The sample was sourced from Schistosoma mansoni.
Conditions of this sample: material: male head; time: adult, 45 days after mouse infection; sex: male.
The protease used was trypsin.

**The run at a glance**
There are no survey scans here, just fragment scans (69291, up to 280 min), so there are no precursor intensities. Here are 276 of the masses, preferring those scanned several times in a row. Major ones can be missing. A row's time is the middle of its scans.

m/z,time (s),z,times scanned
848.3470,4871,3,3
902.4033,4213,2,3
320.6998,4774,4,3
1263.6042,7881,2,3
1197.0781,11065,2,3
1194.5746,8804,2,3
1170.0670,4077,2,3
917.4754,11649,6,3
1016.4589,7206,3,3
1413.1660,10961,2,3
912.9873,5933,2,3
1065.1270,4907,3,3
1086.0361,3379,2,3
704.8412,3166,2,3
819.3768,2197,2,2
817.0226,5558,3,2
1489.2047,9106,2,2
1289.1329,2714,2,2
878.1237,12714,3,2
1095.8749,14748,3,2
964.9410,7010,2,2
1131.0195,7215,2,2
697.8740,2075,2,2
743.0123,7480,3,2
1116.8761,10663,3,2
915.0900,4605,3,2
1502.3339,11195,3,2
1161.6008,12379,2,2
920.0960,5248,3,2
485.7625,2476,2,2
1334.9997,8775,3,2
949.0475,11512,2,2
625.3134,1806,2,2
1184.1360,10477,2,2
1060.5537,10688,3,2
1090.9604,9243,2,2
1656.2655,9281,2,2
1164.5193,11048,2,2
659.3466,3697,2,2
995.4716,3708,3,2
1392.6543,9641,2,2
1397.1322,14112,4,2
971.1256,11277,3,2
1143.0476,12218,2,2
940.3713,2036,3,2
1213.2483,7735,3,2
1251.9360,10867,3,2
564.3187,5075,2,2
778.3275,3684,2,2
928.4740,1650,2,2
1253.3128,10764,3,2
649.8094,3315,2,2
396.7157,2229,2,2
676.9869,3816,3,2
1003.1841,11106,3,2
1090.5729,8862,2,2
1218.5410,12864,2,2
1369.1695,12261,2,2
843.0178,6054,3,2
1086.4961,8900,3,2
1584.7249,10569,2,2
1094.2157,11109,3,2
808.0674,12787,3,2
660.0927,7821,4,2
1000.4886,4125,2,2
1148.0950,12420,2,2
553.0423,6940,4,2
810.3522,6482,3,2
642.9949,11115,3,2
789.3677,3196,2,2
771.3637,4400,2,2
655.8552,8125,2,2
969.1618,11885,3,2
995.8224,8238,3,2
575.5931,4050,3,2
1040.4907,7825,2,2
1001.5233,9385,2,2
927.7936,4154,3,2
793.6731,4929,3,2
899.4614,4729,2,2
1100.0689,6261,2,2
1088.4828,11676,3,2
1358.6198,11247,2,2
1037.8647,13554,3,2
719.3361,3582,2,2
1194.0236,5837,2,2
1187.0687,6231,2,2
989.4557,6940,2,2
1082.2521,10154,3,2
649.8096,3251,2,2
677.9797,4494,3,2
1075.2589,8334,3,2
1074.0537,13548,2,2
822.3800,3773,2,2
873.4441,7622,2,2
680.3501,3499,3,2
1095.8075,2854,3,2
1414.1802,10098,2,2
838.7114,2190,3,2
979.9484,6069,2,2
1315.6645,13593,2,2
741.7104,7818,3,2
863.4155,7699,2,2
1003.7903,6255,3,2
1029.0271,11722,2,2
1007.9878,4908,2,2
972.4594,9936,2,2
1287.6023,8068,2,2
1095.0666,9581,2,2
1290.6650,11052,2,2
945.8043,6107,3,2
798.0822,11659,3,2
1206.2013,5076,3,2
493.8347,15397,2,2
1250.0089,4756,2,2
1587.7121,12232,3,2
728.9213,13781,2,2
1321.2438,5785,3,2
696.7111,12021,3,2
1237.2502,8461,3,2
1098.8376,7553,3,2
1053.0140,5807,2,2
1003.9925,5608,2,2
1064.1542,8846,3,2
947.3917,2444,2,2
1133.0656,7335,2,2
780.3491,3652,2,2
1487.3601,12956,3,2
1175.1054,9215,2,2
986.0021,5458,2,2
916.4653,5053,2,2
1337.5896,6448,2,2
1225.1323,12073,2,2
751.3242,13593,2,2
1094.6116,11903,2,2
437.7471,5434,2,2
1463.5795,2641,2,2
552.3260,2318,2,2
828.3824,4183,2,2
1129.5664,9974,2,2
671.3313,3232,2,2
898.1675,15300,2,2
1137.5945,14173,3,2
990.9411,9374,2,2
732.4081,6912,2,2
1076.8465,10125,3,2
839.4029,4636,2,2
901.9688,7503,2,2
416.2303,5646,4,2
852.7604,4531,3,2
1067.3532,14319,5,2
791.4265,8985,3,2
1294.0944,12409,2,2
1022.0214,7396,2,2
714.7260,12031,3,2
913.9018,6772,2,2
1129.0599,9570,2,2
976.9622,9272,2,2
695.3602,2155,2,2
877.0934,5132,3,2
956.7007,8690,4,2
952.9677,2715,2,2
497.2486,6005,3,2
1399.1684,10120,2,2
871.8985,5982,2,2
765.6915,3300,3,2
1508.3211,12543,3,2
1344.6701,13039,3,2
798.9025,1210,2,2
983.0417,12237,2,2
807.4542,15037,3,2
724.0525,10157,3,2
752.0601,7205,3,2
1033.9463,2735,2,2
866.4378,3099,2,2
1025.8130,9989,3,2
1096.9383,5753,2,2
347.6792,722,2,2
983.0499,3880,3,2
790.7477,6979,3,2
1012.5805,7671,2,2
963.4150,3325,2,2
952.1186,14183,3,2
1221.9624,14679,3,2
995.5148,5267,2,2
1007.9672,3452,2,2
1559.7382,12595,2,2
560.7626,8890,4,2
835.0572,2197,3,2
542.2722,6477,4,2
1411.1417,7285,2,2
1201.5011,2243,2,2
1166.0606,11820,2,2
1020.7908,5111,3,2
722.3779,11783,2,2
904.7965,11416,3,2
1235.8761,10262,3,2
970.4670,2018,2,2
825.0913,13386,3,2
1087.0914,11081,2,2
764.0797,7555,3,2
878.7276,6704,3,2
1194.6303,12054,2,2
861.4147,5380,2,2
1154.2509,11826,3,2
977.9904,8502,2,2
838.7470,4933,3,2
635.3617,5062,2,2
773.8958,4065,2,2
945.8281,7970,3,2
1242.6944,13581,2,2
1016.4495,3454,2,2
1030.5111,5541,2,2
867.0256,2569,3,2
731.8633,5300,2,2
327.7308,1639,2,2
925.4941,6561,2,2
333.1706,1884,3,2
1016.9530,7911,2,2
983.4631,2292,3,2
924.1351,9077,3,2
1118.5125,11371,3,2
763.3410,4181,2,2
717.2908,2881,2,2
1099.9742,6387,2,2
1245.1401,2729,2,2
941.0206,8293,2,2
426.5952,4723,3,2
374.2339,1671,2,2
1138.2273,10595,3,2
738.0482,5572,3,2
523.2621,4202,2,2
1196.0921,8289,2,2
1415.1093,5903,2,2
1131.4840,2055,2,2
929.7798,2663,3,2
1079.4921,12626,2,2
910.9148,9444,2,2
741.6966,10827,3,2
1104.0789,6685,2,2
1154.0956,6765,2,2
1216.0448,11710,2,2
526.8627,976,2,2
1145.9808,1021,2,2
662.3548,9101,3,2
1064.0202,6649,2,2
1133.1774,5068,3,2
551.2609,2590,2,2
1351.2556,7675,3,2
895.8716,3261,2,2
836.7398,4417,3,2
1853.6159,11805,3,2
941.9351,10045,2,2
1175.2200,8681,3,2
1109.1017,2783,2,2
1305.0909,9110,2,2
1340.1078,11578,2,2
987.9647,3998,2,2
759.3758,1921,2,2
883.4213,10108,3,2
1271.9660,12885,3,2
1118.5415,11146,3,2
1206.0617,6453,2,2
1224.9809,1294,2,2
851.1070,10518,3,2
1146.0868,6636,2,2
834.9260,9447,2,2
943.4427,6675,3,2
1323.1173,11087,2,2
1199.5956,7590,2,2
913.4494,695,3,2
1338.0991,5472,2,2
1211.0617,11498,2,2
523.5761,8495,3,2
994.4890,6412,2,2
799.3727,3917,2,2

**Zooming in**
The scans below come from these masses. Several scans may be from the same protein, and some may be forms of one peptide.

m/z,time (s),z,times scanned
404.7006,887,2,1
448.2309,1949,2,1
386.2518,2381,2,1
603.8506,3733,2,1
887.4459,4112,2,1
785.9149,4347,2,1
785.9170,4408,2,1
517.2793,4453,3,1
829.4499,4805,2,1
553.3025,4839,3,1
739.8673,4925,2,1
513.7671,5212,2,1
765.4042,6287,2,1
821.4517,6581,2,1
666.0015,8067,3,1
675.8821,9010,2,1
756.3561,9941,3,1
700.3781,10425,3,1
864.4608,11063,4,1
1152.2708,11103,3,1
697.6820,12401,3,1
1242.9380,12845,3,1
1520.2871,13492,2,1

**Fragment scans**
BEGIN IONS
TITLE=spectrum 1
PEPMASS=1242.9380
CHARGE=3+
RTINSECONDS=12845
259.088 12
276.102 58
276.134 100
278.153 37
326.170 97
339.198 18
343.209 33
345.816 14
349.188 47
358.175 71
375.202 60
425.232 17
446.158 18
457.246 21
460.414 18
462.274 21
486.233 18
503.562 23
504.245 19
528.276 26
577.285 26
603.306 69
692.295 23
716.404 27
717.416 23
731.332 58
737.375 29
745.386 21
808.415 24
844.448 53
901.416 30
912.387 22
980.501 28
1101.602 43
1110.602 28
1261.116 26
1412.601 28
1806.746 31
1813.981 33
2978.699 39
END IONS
Peak identities: 278.153 y2; 349.188 y3; 462.274 y4; 1110.602 y10; 504.245 b4; 603.306 b5; 716.404 b6; 844.448 b8; 358.175 b3-H2O; 486.233 b4-H2O; 326.170 internal-PID; 375.202 internal-VFQ
Peptide call: EVFQVIGAPIDFEEVAVNQESEDATFTDALLAMK
Conf.: 60%
From: Isocitrate dehydrogenase [NAD] subunit, mitochondrial (G4V5Y0), if the peptide is right

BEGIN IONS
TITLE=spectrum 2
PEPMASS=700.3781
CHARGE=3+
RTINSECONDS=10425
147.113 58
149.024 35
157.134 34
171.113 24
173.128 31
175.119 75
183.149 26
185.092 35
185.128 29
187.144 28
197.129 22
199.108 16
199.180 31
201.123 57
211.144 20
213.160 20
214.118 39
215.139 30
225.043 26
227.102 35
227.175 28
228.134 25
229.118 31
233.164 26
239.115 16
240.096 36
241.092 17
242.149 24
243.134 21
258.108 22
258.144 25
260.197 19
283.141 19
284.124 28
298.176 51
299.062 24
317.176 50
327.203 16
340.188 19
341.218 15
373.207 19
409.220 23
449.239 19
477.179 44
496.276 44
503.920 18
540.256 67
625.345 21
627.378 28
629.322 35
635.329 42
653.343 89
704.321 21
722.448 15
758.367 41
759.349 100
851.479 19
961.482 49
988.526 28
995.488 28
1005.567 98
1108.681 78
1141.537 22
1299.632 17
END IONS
Peak identities: 147.113 y1; 496.276 y4; 722.448 y6; 851.479 y7; 1005.567 y9; 239.115 b2; 409.220 b4; 540.256 b5; 653.343 b6; 995.488 b10; 988.526 y9-NH3; 635.329 b6-H2O; 625.345 a6; 214.118 internal-GVG; 284.124 internal-GPE; 340.188 internal-PEL
Peptide call: HTVAMLLGDGVGPELLSYVK
Conf.: 99%
From: Isocitrate dehydrogenase [NAD] subunit, mitochondrial (G4V5Y0)

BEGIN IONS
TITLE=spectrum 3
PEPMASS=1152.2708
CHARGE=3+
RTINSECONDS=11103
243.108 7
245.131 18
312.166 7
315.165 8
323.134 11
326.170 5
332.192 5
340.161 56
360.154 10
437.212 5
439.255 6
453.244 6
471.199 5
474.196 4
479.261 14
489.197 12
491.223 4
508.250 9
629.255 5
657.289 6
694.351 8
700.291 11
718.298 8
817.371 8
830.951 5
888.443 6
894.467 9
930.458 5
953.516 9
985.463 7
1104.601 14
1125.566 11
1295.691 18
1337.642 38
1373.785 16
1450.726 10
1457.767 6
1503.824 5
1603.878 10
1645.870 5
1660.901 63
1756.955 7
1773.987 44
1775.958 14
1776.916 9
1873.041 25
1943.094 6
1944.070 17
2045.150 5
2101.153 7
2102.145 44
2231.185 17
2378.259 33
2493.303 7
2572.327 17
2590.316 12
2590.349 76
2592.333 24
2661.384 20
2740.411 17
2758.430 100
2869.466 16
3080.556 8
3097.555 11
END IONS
Peak identities: 332.192 y3; 479.261 y4; 694.351 y6; 894.467 y8; 1104.601 y10; 1373.785 y12; 1603.878 y14; 1660.901 y15; 830.951 y15²⁺; 1773.987 y16; 1873.041 y17; 1944.070 y18; 2045.150 y19; 2102.145 y20; 2231.185 y21; 2378.259 y22; 2493.303 y23; 2590.349 y24; 1295.691 y24²⁺; 2661.384 y25; 2758.430 y26; 3097.555 y29; 245.131 b2; 315.165 y3-NH3; 1756.955 y16-NH3; 2572.327 y24-H2O; 2740.411 y26-H2O; 2869.466 y27-NH3; 3080.556 y29-NH3; 1776.916 b17-H2O; 243.108 internal-NQ; 340.161 internal-PNQ; 360.154 internal-PDF; 437.212 internal-PNQP; 453.244 internal-LPNQ; 489.197 internal-PDFE; 491.223 internal-SQFQ; 508.250 internal-PNQPA; 657.289 internal-PAPDFE
Peptide call: MLLPNQPAPDFEGTAVIGTELRPISLSQFQGK
Conf.: 99%
From: Thioredoxin peroxidase (TPx-2, Q9Y0D3)

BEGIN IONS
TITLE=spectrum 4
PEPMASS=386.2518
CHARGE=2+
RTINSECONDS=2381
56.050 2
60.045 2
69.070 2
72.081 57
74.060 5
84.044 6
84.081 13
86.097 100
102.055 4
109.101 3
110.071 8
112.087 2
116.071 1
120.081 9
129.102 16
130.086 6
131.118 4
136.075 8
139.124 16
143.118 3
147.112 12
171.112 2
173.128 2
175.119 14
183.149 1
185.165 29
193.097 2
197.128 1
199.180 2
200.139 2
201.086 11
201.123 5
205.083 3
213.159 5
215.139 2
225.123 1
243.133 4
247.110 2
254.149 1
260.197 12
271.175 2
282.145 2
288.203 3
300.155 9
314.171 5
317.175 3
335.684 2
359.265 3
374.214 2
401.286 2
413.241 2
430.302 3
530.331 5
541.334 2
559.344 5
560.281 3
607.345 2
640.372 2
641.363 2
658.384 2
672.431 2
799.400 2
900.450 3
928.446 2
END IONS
Peak identities: 147.112 y1; 260.197 y2; 359.265 y3; 430.302 y4; 559.344 y5; 672.431 y6; 213.159 b2; 413.241 b4; 129.102 y1-H2O; 130.086 y1-NH3; 541.334 y5-H2O; 185.165 a2; 143.118 internal-AV-CO; 171.112 internal-AV; 201.086 internal-EA; 215.139 internal-IE-CO; 225.123 internal-IE-H2O; 243.133 internal-IE; 282.145 internal-EAV-H2O; 300.155 internal-EAV; 314.171 internal-IEA; 72.081 V immonium; 84.044 E-H2O immonium; 84.081 K-NH3 immonium; 86.097 L/I immonium; 102.055 E immonium
Peptide call: VIEAVLK
Conf.: 99%
From: Isocitrate dehydrogenase [NAD] subunit, mitochondrial (G4V5Y0)

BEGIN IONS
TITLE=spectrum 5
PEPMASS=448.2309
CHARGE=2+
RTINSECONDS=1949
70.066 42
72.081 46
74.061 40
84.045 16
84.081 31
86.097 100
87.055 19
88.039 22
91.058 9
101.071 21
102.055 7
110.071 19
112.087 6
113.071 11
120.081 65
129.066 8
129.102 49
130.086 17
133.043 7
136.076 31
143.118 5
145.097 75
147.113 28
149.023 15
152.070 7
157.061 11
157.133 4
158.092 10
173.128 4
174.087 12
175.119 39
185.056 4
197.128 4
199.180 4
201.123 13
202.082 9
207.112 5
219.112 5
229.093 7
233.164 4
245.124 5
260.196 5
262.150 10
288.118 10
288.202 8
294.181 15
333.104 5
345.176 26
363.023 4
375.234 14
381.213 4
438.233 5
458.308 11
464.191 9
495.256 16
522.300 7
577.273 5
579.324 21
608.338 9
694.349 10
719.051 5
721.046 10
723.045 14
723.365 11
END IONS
Peak identities: 147.113 y1; 294.181 y2; 381.213 y3; 438.233 y4; 495.256 y5; 608.338 y6; 723.365 y7; 288.118 b3; 129.102 y1-H2O; 130.086 y1-NH3; 74.061 a1; 145.097 a2; 202.082 internal-GGS; 84.081 K-NH3 immonium; 86.097 L/I immonium; 88.039 D immonium; 120.081 F immonium
Peptide call: TADLGGSFK
Conf.: 99%
From: Isocitrate dehydrogenase [NAD] subunit, mitochondrial (G4V5Y0)

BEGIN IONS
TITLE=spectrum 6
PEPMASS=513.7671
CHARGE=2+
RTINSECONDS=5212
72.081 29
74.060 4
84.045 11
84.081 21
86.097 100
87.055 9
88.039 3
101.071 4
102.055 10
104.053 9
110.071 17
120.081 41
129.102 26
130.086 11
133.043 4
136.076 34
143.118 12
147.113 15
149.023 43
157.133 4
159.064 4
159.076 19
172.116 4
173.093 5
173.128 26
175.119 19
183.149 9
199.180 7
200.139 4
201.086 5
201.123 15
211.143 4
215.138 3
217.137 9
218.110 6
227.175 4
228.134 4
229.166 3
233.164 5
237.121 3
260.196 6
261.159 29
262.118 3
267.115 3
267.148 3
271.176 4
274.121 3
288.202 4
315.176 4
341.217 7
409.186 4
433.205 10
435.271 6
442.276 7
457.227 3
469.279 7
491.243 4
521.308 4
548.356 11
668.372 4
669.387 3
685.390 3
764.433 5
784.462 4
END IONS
Peak identities: 147.113 y1; 260.196 y2; 521.308 y4; 261.159 y4²⁺; 668.372 y5; 159.076 b2; 129.102 y1-H2O; 130.086 y1-NH3; 409.186 internal-FFN; 84.045 E-H2O immonium; 84.081 K-NH3 immonium; 86.097 L/I immonium; 87.055 N immonium; 102.055 E immonium; 120.081 F immonium
Peptide call: SAAEFFNIK
Conf.: 99%
From: Signal peptidase complex subunit 2 (A0A3Q0KDE8)

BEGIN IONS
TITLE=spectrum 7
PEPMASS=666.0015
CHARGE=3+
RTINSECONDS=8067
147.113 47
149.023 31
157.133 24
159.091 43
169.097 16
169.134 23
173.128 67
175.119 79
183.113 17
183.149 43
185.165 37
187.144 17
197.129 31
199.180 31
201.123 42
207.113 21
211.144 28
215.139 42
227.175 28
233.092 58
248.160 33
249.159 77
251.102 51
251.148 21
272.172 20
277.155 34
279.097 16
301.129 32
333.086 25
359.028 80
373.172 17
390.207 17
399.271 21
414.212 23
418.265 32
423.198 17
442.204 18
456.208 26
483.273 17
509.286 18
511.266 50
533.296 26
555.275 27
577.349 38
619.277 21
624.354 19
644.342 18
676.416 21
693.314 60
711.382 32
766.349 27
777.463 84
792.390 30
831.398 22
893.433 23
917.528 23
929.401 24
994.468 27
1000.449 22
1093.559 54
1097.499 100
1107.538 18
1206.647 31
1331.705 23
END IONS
Peak identities: 147.113 y1; 248.160 y2; 418.265 y4; 533.296 y5; 693.314 y6; 792.390 y7; 893.433 y8; 1093.559 y10; 1206.647 y11; 279.097 b2; 201.123 y4-NH3²⁺; 251.102 a2; 333.086 internal-C(cam)DG; 414.212 internal-IYH; 511.266 internal-PIYH; 624.354 internal-PIYHL; 711.382 internal-PIYHLS
Peptide call: YDPIYHLSLTVC(cam)DGITK via the M+1 peak
Conf.: 99%
From: Signal peptidase complex subunit 2 (A0A3Q0KDE8)

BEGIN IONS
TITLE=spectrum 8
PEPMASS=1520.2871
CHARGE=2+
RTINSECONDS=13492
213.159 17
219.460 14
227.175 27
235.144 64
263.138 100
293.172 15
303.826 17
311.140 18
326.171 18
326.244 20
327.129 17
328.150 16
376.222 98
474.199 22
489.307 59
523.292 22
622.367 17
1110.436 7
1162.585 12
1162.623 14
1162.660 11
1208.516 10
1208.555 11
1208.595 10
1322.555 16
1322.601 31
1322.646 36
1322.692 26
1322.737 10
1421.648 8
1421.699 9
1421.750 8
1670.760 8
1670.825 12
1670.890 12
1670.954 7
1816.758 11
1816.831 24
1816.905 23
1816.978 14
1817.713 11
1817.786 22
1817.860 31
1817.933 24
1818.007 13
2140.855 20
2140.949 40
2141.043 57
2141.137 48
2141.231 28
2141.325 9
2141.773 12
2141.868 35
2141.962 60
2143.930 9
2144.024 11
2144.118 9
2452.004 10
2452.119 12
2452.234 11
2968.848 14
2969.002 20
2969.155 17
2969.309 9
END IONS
Peak identities: 1162.623 y10; 1322.646 y11; 1421.699 y12; 1816.905 y15; 2452.234 y20; 263.138 b2; 376.222 b3; 489.307 b4; 235.144 a2; 326.171 internal-PLD; 326.244 internal-VLL; 328.150 internal-PTE; 523.292 internal-LVFY
Peptide call: YVLLVFYPLDFTFVC(cam)PTELIAFSER
Conf.: 90%
From: Thioredoxin peroxidase (TPx-2, Q9Y0D3)

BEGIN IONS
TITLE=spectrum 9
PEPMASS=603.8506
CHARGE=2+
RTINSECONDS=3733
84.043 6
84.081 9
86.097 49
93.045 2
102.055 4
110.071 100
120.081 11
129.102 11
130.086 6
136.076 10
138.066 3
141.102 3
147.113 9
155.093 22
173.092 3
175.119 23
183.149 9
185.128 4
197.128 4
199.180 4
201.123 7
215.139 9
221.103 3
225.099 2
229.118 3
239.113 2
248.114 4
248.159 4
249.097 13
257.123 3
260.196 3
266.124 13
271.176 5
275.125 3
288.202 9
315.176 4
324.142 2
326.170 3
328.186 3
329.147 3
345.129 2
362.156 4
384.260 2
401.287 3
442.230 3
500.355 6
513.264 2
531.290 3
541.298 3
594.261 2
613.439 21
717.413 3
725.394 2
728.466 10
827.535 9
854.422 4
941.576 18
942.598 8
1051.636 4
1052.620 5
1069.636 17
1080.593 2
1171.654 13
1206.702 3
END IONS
Peak identities: 175.119 y1; 288.202 y2; 401.287 y3; 500.355 y4; 613.439 y5; 728.466 y6; 827.535 y7; 941.576 y8; 1069.636 y9; 266.124 b2; 594.261 b5; 271.176 y2-NH3; 384.260 y3-NH3; 248.114 b2-H2O; 249.097 b2-NH3; 362.156 b3-H2O; 1206.702 prec; 201.123 internal-DI-CO; 229.118 internal-DI; 328.186 internal-VDI; 329.147 internal-NVD; 442.230 internal-NVDI; 84.043 Q-NH3 immonium; 86.097 L/I immonium; 110.071 H immonium
Peptide call: HQNVDIVIIR
Conf.: 99%
From: Isocitrate dehydrogenase [NAD] subunit, mitochondrial (G4V5Y0)

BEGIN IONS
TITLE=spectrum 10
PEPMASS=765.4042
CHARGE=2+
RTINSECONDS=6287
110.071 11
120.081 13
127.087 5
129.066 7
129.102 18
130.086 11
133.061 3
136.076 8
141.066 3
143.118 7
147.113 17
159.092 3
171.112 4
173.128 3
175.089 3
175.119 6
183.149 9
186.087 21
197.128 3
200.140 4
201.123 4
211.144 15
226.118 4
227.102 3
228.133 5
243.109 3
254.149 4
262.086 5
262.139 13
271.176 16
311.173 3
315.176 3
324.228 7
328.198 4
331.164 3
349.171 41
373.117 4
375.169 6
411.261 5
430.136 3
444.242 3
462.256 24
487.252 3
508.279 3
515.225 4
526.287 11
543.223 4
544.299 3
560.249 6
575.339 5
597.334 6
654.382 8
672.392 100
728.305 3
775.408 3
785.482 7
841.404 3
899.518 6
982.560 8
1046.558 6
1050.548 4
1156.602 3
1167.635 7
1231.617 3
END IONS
Peak identities: 147.113 y1; 262.139 y2; 349.171 y3; 462.256 y4; 575.339 y5; 672.392 y6; 785.482 y7; 899.518 y8; 1046.558 y9; 129.066 b2; 186.087 b3; 129.102 y1-H2O; 130.086 y1-NH3; 331.164 y3-H2O; 444.242 y4-H2O; 654.382 y6-H2O; 982.560 y9-CH4SO; 1156.602 y10-H2O; 1167.635 y11-CH4SO; 728.305 b8-NH3; 1050.548 b11-H2O; 143.118 internal-GL-CO; 171.112 internal-GL; 173.128 internal-LS-CO; 183.149 internal-IP-CO; 200.140 internal-NI-CO; 201.123 internal-LS; 211.144 internal-IP; 228.133 internal-NI; 262.086 internal-M(ox)N; 324.228 internal-IPL; 375.169 internal-M(ox)NI; 411.261 internal-PLLS; 526.287 internal-PLLSD
Peptide call: AGGLGQM(ox)NIPLLSDK
Conf.: 99%
From: Thioredoxin peroxidase (TPx-2, Q9Y0D3)

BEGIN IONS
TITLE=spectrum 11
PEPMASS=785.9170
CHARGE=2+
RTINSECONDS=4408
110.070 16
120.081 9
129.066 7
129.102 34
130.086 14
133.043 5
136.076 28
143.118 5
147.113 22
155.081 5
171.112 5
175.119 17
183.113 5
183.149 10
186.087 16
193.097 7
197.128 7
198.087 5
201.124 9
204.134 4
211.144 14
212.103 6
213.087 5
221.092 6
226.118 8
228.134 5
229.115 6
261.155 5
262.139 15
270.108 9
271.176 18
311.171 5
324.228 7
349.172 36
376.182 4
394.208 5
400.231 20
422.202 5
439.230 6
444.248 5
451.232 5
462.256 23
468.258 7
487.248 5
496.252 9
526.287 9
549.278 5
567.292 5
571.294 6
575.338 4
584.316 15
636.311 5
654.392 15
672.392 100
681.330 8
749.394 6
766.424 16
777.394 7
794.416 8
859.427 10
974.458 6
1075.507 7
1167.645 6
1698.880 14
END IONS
Relative to scan 10, this peptide measures about 41.03 Da heavier. Recurring here: scan 10's b2, b3, y1, y2, y3, y4, y5 and y6.
Peak identities: 147.113 y1; 262.139 y2; 349.172 y3; 462.256 y4; 575.338 y5; 672.392 y6; 129.066 b2; 186.087 b3; 129.102 y1-H2O; 130.086 y1-NH3; 444.248 y4-H2O; 228.134 internal-GGL; 324.228 internal-IPL; 526.287 internal-PLLSD
Peptide call: AGGLGQM(cam)NIPLLSDK
Conf.: 65%
From: Thioredoxin peroxidase (TPx-2, Q9Y0D3), if the peptide is right

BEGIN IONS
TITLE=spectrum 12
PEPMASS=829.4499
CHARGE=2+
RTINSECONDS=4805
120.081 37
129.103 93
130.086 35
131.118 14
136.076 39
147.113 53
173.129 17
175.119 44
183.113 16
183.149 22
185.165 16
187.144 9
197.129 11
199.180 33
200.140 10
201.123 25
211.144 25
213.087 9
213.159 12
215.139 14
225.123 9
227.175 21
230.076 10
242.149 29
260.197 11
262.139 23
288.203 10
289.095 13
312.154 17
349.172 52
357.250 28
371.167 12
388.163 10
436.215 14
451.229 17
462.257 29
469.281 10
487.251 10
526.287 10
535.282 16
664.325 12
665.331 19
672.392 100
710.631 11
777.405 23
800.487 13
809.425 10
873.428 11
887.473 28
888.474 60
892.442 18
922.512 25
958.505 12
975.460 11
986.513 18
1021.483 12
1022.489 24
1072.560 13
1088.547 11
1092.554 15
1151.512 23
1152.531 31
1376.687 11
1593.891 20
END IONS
Compared with scan 10, this peptide measures about 128.09 Da heavier. Recurring here: that scan's y1, y2, y3, y4 and y6.
Peak identities: 147.113 y1; 262.139 y2; 349.172 y3; 462.257 y4; 672.392 y6; 200.140 b2; 873.428 b9; 986.513 b10; 129.103 y1-H2O; 130.086 y1-NH3; 183.113 b2-NH3; 809.425 b9-CH4SO; 922.512 b10-CH4SO; 526.287 internal-PLLSD
Peptide call: KAGGLGQM(ox)NIPLLSDK
Conf.: 90%
From: Thioredoxin peroxidase (TPx-2, Q9Y0D3)

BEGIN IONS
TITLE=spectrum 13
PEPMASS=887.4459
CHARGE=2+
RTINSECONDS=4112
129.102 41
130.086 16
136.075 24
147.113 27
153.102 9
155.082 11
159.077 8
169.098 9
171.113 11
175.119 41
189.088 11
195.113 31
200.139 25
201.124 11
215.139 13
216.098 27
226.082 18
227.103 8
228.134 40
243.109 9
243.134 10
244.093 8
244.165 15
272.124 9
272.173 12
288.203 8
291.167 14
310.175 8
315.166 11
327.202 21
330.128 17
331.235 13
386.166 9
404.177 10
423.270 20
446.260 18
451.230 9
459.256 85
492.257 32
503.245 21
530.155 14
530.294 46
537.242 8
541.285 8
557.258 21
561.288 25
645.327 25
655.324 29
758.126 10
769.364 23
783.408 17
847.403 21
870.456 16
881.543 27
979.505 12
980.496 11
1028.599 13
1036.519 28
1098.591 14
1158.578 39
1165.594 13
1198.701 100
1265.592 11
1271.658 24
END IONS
Peak identities: 147.113 y1; 291.167 y3; 459.256 y5; 530.294 y6; 645.327 y7; 1158.578 y12; 1271.658 y13; 189.088 b2; 404.177 b4; 503.245 b5; 129.102 y1-H2O; 130.086 y1-NH3; 272.124 b3-H2O; 386.166 b4-H2O; 216.098 internal-AGS; 315.166 internal-TNV; 327.202 internal-NVI
Peptide call: STTNVITNANLDAPAGSK
Conf.: 99%
From: Isocitrate dehydrogenase [NAD] subunit, mitochondrial (G4V5Y0)

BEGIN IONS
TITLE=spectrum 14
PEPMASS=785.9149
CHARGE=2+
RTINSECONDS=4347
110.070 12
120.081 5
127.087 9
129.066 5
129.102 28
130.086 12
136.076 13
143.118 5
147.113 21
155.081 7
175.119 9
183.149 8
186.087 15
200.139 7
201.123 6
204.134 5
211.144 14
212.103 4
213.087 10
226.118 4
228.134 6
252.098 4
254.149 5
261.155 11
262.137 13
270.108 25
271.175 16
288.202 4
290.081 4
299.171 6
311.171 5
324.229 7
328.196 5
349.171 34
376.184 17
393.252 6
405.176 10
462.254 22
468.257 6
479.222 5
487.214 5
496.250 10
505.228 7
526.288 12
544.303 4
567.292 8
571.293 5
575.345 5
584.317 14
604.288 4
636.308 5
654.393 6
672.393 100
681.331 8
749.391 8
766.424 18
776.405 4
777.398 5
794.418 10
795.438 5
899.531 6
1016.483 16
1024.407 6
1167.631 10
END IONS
Peak identities: no ion series assigned
Peptide call: unassigned

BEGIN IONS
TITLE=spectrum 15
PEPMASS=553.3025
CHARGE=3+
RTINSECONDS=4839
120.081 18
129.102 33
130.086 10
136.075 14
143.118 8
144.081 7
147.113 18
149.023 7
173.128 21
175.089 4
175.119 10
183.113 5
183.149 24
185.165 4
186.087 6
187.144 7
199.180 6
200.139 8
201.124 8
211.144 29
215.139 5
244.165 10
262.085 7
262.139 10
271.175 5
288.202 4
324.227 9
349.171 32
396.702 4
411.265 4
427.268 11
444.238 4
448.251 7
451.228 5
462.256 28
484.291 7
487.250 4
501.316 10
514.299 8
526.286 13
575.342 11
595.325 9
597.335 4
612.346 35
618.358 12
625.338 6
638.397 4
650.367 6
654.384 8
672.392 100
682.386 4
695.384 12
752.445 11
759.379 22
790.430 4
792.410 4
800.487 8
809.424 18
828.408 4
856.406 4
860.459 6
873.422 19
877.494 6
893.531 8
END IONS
Same neutral mass as scan 12, in a different charge state. Shared peaks include scan 12's b2, b9, y1, y2, y3, y4 and y6.
Peak identities: 147.113 y1; 262.139 y2; 349.171 y3; 175.089 y3²⁺; 462.256 y4; 575.342 y5; 672.392 y6; 200.139 b2; 427.268 b5; 484.291 b6; 612.346 b7; 759.379 b8; 873.422 b9; 129.102 y1-H2O; 130.086 y1-NH3; 654.384 y6-H2O; 183.113 b2-NH3; 120.081 b3-H2O²⁺; 595.325 b7-NH3; 695.384 b8-CH4SO; 809.424 b9-CH4SO; 173.128 internal-LS-CO; 183.149 internal-IP-CO; 186.087 internal-GQ; 201.124 internal-LS; 211.144 internal-IP; 262.085 internal-M(ox)N; 324.227 internal-IPL; 526.286 internal-PLLSD
Peptide call: KAGGLGQM(ox)NIPLLSDK
Conf.: 99%
From: Thioredoxin peroxidase (TPx-2, Q9Y0D3)

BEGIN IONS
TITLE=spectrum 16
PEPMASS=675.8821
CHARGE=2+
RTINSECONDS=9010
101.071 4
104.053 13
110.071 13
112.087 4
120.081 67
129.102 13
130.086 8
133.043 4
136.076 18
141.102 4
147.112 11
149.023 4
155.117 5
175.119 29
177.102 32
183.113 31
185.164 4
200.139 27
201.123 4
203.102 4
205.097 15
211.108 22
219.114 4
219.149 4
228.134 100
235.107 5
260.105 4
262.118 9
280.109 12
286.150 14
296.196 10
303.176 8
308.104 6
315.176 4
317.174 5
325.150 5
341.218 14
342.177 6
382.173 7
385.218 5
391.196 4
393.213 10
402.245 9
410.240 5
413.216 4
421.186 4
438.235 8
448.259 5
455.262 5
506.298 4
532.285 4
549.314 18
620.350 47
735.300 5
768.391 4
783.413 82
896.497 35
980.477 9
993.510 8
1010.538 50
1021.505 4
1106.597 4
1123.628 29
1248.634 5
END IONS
Peak identities: 175.119 y1; 303.176 y2; 402.245 y3; 549.314 y4; 620.350 y5; 783.413 y6; 896.497 y7; 1010.538 y8; 1123.628 y9; 228.134 b2; 341.218 b3; 455.262 b4; 286.150 y2-NH3; 385.218 y3-NH3; 532.285 y4-NH3; 993.510 y8-NH3; 1106.597 y9-NH3; 211.108 b2-NH3; 438.235 b4-NH3; 200.139 a2; 219.114 internal-AF; 235.107 internal-YA; 342.177 internal-NLN; 382.173 internal-YAF; 391.196 internal-NLY; 101.071 Q immonium; 112.087 R-NH3 immonium; 120.081 F immonium; 136.076 Y immonium
Peptide call: LNLNLYAFVQR
Conf.: 99%
From: Isocitrate dehydrogenase [NAD] subunit, mitochondrial (G4V5Y0)

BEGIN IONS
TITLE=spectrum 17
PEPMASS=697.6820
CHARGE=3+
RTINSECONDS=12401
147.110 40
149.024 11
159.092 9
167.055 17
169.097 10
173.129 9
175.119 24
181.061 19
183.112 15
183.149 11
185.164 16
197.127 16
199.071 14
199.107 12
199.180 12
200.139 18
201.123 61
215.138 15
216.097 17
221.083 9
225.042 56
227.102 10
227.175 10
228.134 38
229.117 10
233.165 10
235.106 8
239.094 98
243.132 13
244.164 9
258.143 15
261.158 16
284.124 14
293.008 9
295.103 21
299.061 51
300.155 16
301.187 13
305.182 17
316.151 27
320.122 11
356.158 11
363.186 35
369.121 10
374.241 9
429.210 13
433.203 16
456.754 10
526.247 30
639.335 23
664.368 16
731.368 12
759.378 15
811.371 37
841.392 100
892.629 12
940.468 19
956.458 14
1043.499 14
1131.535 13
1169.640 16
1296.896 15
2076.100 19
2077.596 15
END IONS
Peak identities: 147.110 y1; 363.186 y3; 526.247 y4; 639.335 y5; 841.392 y7; 940.468 y8; 216.097 b2; 811.371 b7; 258.143 y2-H2O; 199.071 b2-NH3; 316.151 internal-SDL; 320.122 internal-DGF; 374.241 internal-FLL
Peptide call: SQYDGFLLNLVSDLYSEK
Conf.: 90%
From: Signal peptidase complex subunit 2 (A0A3Q0KDE8)

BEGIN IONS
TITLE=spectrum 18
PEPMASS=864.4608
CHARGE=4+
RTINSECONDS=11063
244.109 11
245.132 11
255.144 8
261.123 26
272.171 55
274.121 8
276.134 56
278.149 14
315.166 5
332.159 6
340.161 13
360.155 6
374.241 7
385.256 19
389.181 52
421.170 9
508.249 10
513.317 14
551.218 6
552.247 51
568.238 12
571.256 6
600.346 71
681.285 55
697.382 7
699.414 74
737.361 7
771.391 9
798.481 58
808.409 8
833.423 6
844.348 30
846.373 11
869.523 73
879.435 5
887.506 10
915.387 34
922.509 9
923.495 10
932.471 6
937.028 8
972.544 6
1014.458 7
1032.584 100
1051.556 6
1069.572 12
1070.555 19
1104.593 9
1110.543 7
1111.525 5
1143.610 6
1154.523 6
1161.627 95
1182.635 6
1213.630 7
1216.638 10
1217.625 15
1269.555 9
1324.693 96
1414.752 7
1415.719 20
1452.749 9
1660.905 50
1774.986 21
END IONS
The same neutral mass as scan 3, in a different charge state. The peaks in common include scan 3's b2, y10 and y15.
Peak identities: 1104.593 y10; 1660.905 y15; 887.506 y16²⁺; 937.028 y17²⁺; 972.544 y18²⁺; 245.132 b2; 697.382 b6; 1324.693 b25²⁺; 315.166 y3-NH3; 1415.719 b27-H2O²⁺
Peptide call: MLLPNQPAPDFEGTAVIGTELRPISLSQFQGK
Conf.: 90%
From: Thioredoxin peroxidase (TPx-2, Q9Y0D3)

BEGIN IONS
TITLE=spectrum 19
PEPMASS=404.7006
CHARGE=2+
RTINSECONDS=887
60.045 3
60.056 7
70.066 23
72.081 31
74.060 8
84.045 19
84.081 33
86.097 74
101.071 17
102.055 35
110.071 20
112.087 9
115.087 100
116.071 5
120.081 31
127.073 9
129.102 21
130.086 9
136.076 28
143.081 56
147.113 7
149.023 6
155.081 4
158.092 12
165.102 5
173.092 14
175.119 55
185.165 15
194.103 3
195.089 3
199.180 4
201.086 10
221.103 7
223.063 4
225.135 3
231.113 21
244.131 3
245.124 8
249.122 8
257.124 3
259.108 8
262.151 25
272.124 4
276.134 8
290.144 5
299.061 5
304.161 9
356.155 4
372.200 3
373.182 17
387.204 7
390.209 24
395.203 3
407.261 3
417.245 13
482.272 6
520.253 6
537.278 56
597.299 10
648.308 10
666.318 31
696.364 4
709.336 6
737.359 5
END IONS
Peak identities: 175.119 y1; 262.151 y2; 390.209 y3; 537.278 y4; 666.318 y5; 737.359 y6; 143.081 b2; 272.124 b3; 158.092 y1-NH3; 245.124 y2-NH3; 372.200 y3-H2O; 373.182 y3-NH3; 520.253 y4-NH3; 648.308 y5-H2O; 115.087 a2; 244.131 a3; 173.092 internal-AE-CO; 201.086 internal-AE; 276.134 internal-FQ; 60.045 S immonium; 84.045 E-H2O immonium; 101.071 Q immonium; 102.055 E immonium; 112.087 R-NH3 immonium; 120.081 F immonium
Peptide call: AAEFQSR
Conf.: 99%
From: Thioredoxin peroxidase (TPx-2, Q9Y0D3)

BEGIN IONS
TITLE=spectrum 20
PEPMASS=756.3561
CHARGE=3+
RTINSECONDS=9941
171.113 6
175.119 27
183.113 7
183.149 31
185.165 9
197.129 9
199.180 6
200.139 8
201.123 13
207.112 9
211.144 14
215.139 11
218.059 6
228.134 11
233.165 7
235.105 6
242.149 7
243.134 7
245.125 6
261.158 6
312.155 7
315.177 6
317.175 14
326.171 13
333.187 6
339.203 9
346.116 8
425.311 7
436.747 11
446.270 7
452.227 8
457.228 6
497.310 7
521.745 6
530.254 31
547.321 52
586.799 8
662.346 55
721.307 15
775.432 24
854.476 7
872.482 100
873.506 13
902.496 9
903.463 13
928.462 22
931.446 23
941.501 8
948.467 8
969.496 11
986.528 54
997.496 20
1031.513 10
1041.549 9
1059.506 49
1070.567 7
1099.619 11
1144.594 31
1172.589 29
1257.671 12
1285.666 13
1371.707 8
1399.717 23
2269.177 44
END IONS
Peak identities: 218.059 b2; 346.116 b3; 1070.567 y9-H2O
Peptide call: GC(cam)QVIAC(cam)STDSVYAHLAWTK
Conf.: 45%
From: Thioredoxin peroxidase (TPx-2, Q9Y0D3), if the peptide is right

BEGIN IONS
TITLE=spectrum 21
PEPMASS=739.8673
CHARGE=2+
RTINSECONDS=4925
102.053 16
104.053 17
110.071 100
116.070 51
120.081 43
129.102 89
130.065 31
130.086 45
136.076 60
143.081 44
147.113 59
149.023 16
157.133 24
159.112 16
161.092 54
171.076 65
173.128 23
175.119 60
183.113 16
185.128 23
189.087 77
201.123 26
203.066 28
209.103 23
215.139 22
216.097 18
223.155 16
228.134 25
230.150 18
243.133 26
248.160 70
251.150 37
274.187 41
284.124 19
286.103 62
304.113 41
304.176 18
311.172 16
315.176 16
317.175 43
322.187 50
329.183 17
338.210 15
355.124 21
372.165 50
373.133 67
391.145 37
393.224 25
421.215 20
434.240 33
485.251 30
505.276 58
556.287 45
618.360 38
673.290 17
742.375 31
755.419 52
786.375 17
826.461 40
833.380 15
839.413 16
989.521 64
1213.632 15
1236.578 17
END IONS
Peak identities: 147.113 y1; 248.160 y2; 434.240 y3; 505.276 y4; 618.360 y5; 755.419 y6; 826.461 y7; 989.521 y8; 189.087 b2; 304.113 b3; 391.145 b4; 129.102 y1-H2O; 130.086 y1-NH3; 230.150 y2-H2O; 171.076 b2-H2O; 286.103 b3-H2O; 373.133 b4-H2O; 161.092 a2; 157.133 internal-LA-CO; 185.128 internal-LA; 203.066 internal-DS; 209.103 internal-AH; 223.155 internal-HL-CO; 251.150 internal-HL; 322.187 internal-AHL; 372.165 internal-YAH; 393.224 internal-AHLA; 485.251 internal-YAHL; 110.071 H immonium; 136.076 Y immonium
Peptide call: STDSVYAHLAWTK
Conf.: 99%
From: Thioredoxin peroxidase (TPx-2, Q9Y0D3)

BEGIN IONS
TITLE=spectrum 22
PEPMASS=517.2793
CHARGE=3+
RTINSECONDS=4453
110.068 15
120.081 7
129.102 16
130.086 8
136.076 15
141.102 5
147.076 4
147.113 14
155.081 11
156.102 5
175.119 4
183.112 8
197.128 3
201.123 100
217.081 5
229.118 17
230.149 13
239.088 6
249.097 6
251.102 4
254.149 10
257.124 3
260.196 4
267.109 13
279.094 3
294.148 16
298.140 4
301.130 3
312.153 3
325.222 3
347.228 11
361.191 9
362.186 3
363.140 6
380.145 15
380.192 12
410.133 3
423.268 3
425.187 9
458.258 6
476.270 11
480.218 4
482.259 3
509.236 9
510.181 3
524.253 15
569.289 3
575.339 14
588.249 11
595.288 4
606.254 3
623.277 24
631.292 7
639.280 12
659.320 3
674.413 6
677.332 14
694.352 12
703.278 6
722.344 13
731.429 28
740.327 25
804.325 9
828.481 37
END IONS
Peak identities: 147.113 y1; 260.196 y2; 347.228 y3; 476.270 y4; 575.339 y5; 674.413 y6; 731.429 y7; 828.481 y8; 380.192 b3; 509.236 b4; 623.277 b5; 722.344 b6; 129.102 y1-H2O; 130.086 y1-NH3; 458.258 y4-H2O; 362.186 b3-H2O; 606.254 b5-NH3; 694.352 a6; 254.149 internal-VPG; 480.218 internal-HENV; 482.259 internal-PGVVE; 569.289 internal-PGVVES
Peptide call: LEHENVPGVVESLK
Conf.: 99%
From: Isocitrate dehydrogenase [NAD] subunit, mitochondrial (G4V5Y0)

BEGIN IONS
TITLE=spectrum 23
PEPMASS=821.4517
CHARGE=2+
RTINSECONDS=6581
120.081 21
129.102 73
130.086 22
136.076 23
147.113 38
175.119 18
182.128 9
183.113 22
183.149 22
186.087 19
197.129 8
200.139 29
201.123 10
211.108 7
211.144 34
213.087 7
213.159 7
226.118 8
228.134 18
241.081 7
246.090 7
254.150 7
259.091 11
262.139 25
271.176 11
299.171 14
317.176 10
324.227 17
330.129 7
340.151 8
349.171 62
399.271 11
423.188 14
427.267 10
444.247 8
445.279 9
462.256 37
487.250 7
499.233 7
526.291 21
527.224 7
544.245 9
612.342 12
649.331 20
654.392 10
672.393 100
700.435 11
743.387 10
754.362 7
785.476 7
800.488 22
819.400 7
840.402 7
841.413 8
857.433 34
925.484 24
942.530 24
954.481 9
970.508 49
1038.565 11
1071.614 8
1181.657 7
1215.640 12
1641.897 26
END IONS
Compared with scan 12, this peptide measures about 16.00 Da lighter. Shared peaks include that scan's b2, y1, y2, y3, y4 and y6. Shifted by that mass: that scan's b9 to 857.433, b10 to 970.508.
Peak identities: 147.113 y1; 262.139 y2; 349.171 y3; 462.256 y4; 672.393 y6; 785.476 y7; 1215.640 y11; 200.139 b2; 427.267 b5; 612.342 b7; 743.387 b8; 857.433 b9; 970.508 b10; 129.102 y1-H2O; 130.086 y1-NH3; 444.247 y4-H2O; 182.128 b2-H2O; 183.113 b2-NH3; 840.402 b9-NH3; 399.271 a5; 1641.897 prec; 183.149 internal-IP-CO; 186.087 internal-GQ; 201.123 internal-LS; 211.144 internal-IP; 228.134 internal-NI; 246.090 internal-MN; 299.171 internal-LGQ; 324.227 internal-IPL
Peptide call: KAGGLGQMNIPLLSDK
Conf.: 99%
From: Thioredoxin peroxidase (TPx-2, Q9Y0D3)

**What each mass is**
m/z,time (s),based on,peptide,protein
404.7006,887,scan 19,AAEFQSR,TPx-2
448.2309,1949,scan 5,TADLGGSFK,"Isocitrate dehydrogenase [NAD] subunit, mitochondrial (G4V5Y0)"
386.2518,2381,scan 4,VIEAVLK,"Isocitrate dehydrogenase [NAD] subunit, mitochondrial (G4V5Y0)"
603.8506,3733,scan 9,HQNVDIVIIR,"Isocitrate dehydrogenase [NAD] subunit, mitochondrial (G4V5Y0)"
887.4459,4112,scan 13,STTNVITNANLDAPAGSK,"Isocitrate dehydrogenase [NAD] subunit, mitochondrial (G4V5Y0)"
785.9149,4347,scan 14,not assigned,-
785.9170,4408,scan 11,AGGLGQM(cam)NIPLLSDK (uncertain),"TPx-2, if the peptide is right"
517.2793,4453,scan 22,LEHENVPGVVESLK,"Isocitrate dehydrogenase [NAD] subunit, mitochondrial (G4V5Y0)"
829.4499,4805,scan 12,KAGGLGQM(ox)NIPLLSDK,TPx-2
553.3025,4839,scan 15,KAGGLGQM(ox)NIPLLSDK,TPx-2
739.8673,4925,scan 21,STDSVYAHLAWTK,TPx-2
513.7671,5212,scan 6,SAAEFFNIK,Signal peptidase complex subunit 2 (A0A3Q0KDE8)
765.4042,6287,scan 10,AGGLGQM(ox)NIPLLSDK,TPx-2
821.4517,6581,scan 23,KAGGLGQMNIPLLSDK,TPx-2
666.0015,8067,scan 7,YDPIYHLSLTVC(cam)DGITK via the M+1 peak,Signal peptidase complex subunit 2 (A0A3Q0KDE8)
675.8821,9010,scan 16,LNLNLYAFVQR,"Isocitrate dehydrogenase [NAD] subunit, mitochondrial (G4V5Y0)"
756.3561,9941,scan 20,GC(cam)QVIAC(cam)STDSVYAHLAWTK (only a guess),"TPx-2, if the peptide is right"
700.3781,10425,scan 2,HTVAMLLGDGVGPELLSYVK,"Isocitrate dehydrogenase [NAD] subunit, mitochondrial (G4V5Y0)"
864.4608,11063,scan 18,MLLPNQPAPDFEGTAVIGTELRPISLSQFQGK,TPx-2
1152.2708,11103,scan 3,MLLPNQPAPDFEGTAVIGTELRPISLSQFQGK,TPx-2
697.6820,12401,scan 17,SQYDGFLLNLVSDLYSEK,Signal peptidase complex subunit 2 (A0A3Q0KDE8)
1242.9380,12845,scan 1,EVFQVIGAPIDFEEVAVNQESEDATFTDALLAMK (uncertain),"Isocitrate dehydrogenase [NAD] subunit, mitochondrial (G4V5Y0), if the peptide is right"
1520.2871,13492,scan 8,YVLLVFYPLDFTFVC(cam)PTELIAFSER,TPx-2

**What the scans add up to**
- Scans 2, 4, 5, 9, 13, 16 and 22: 7 peptides of Isocitrate dehydrogenase [NAD] subunit, mitochondrial (G4V5Y0). These scans cover residues 32-49, 69-88, 147-157, 168-177, 187-200, 373-381 and 385-391 of its 399 residues. Scan 1 may belong here too.
- Scans 3, 8, 10, 12, 15, 18, 19, 21 and 23: 6 peptides of Thioredoxin peroxidase (TPx-2, Q9Y0D3). These scans cover residues 1-64, 72-84 and 88-103 of its 194 residues. Scans 11 and 20 may belong here too.
- Scans 6, 7 and 17: 3 peptides of Signal peptidase complex subunit 2 (A0A3Q0KDE8). These scans cover residues 129-145, 155-163 and 169-186 of its 189 residues.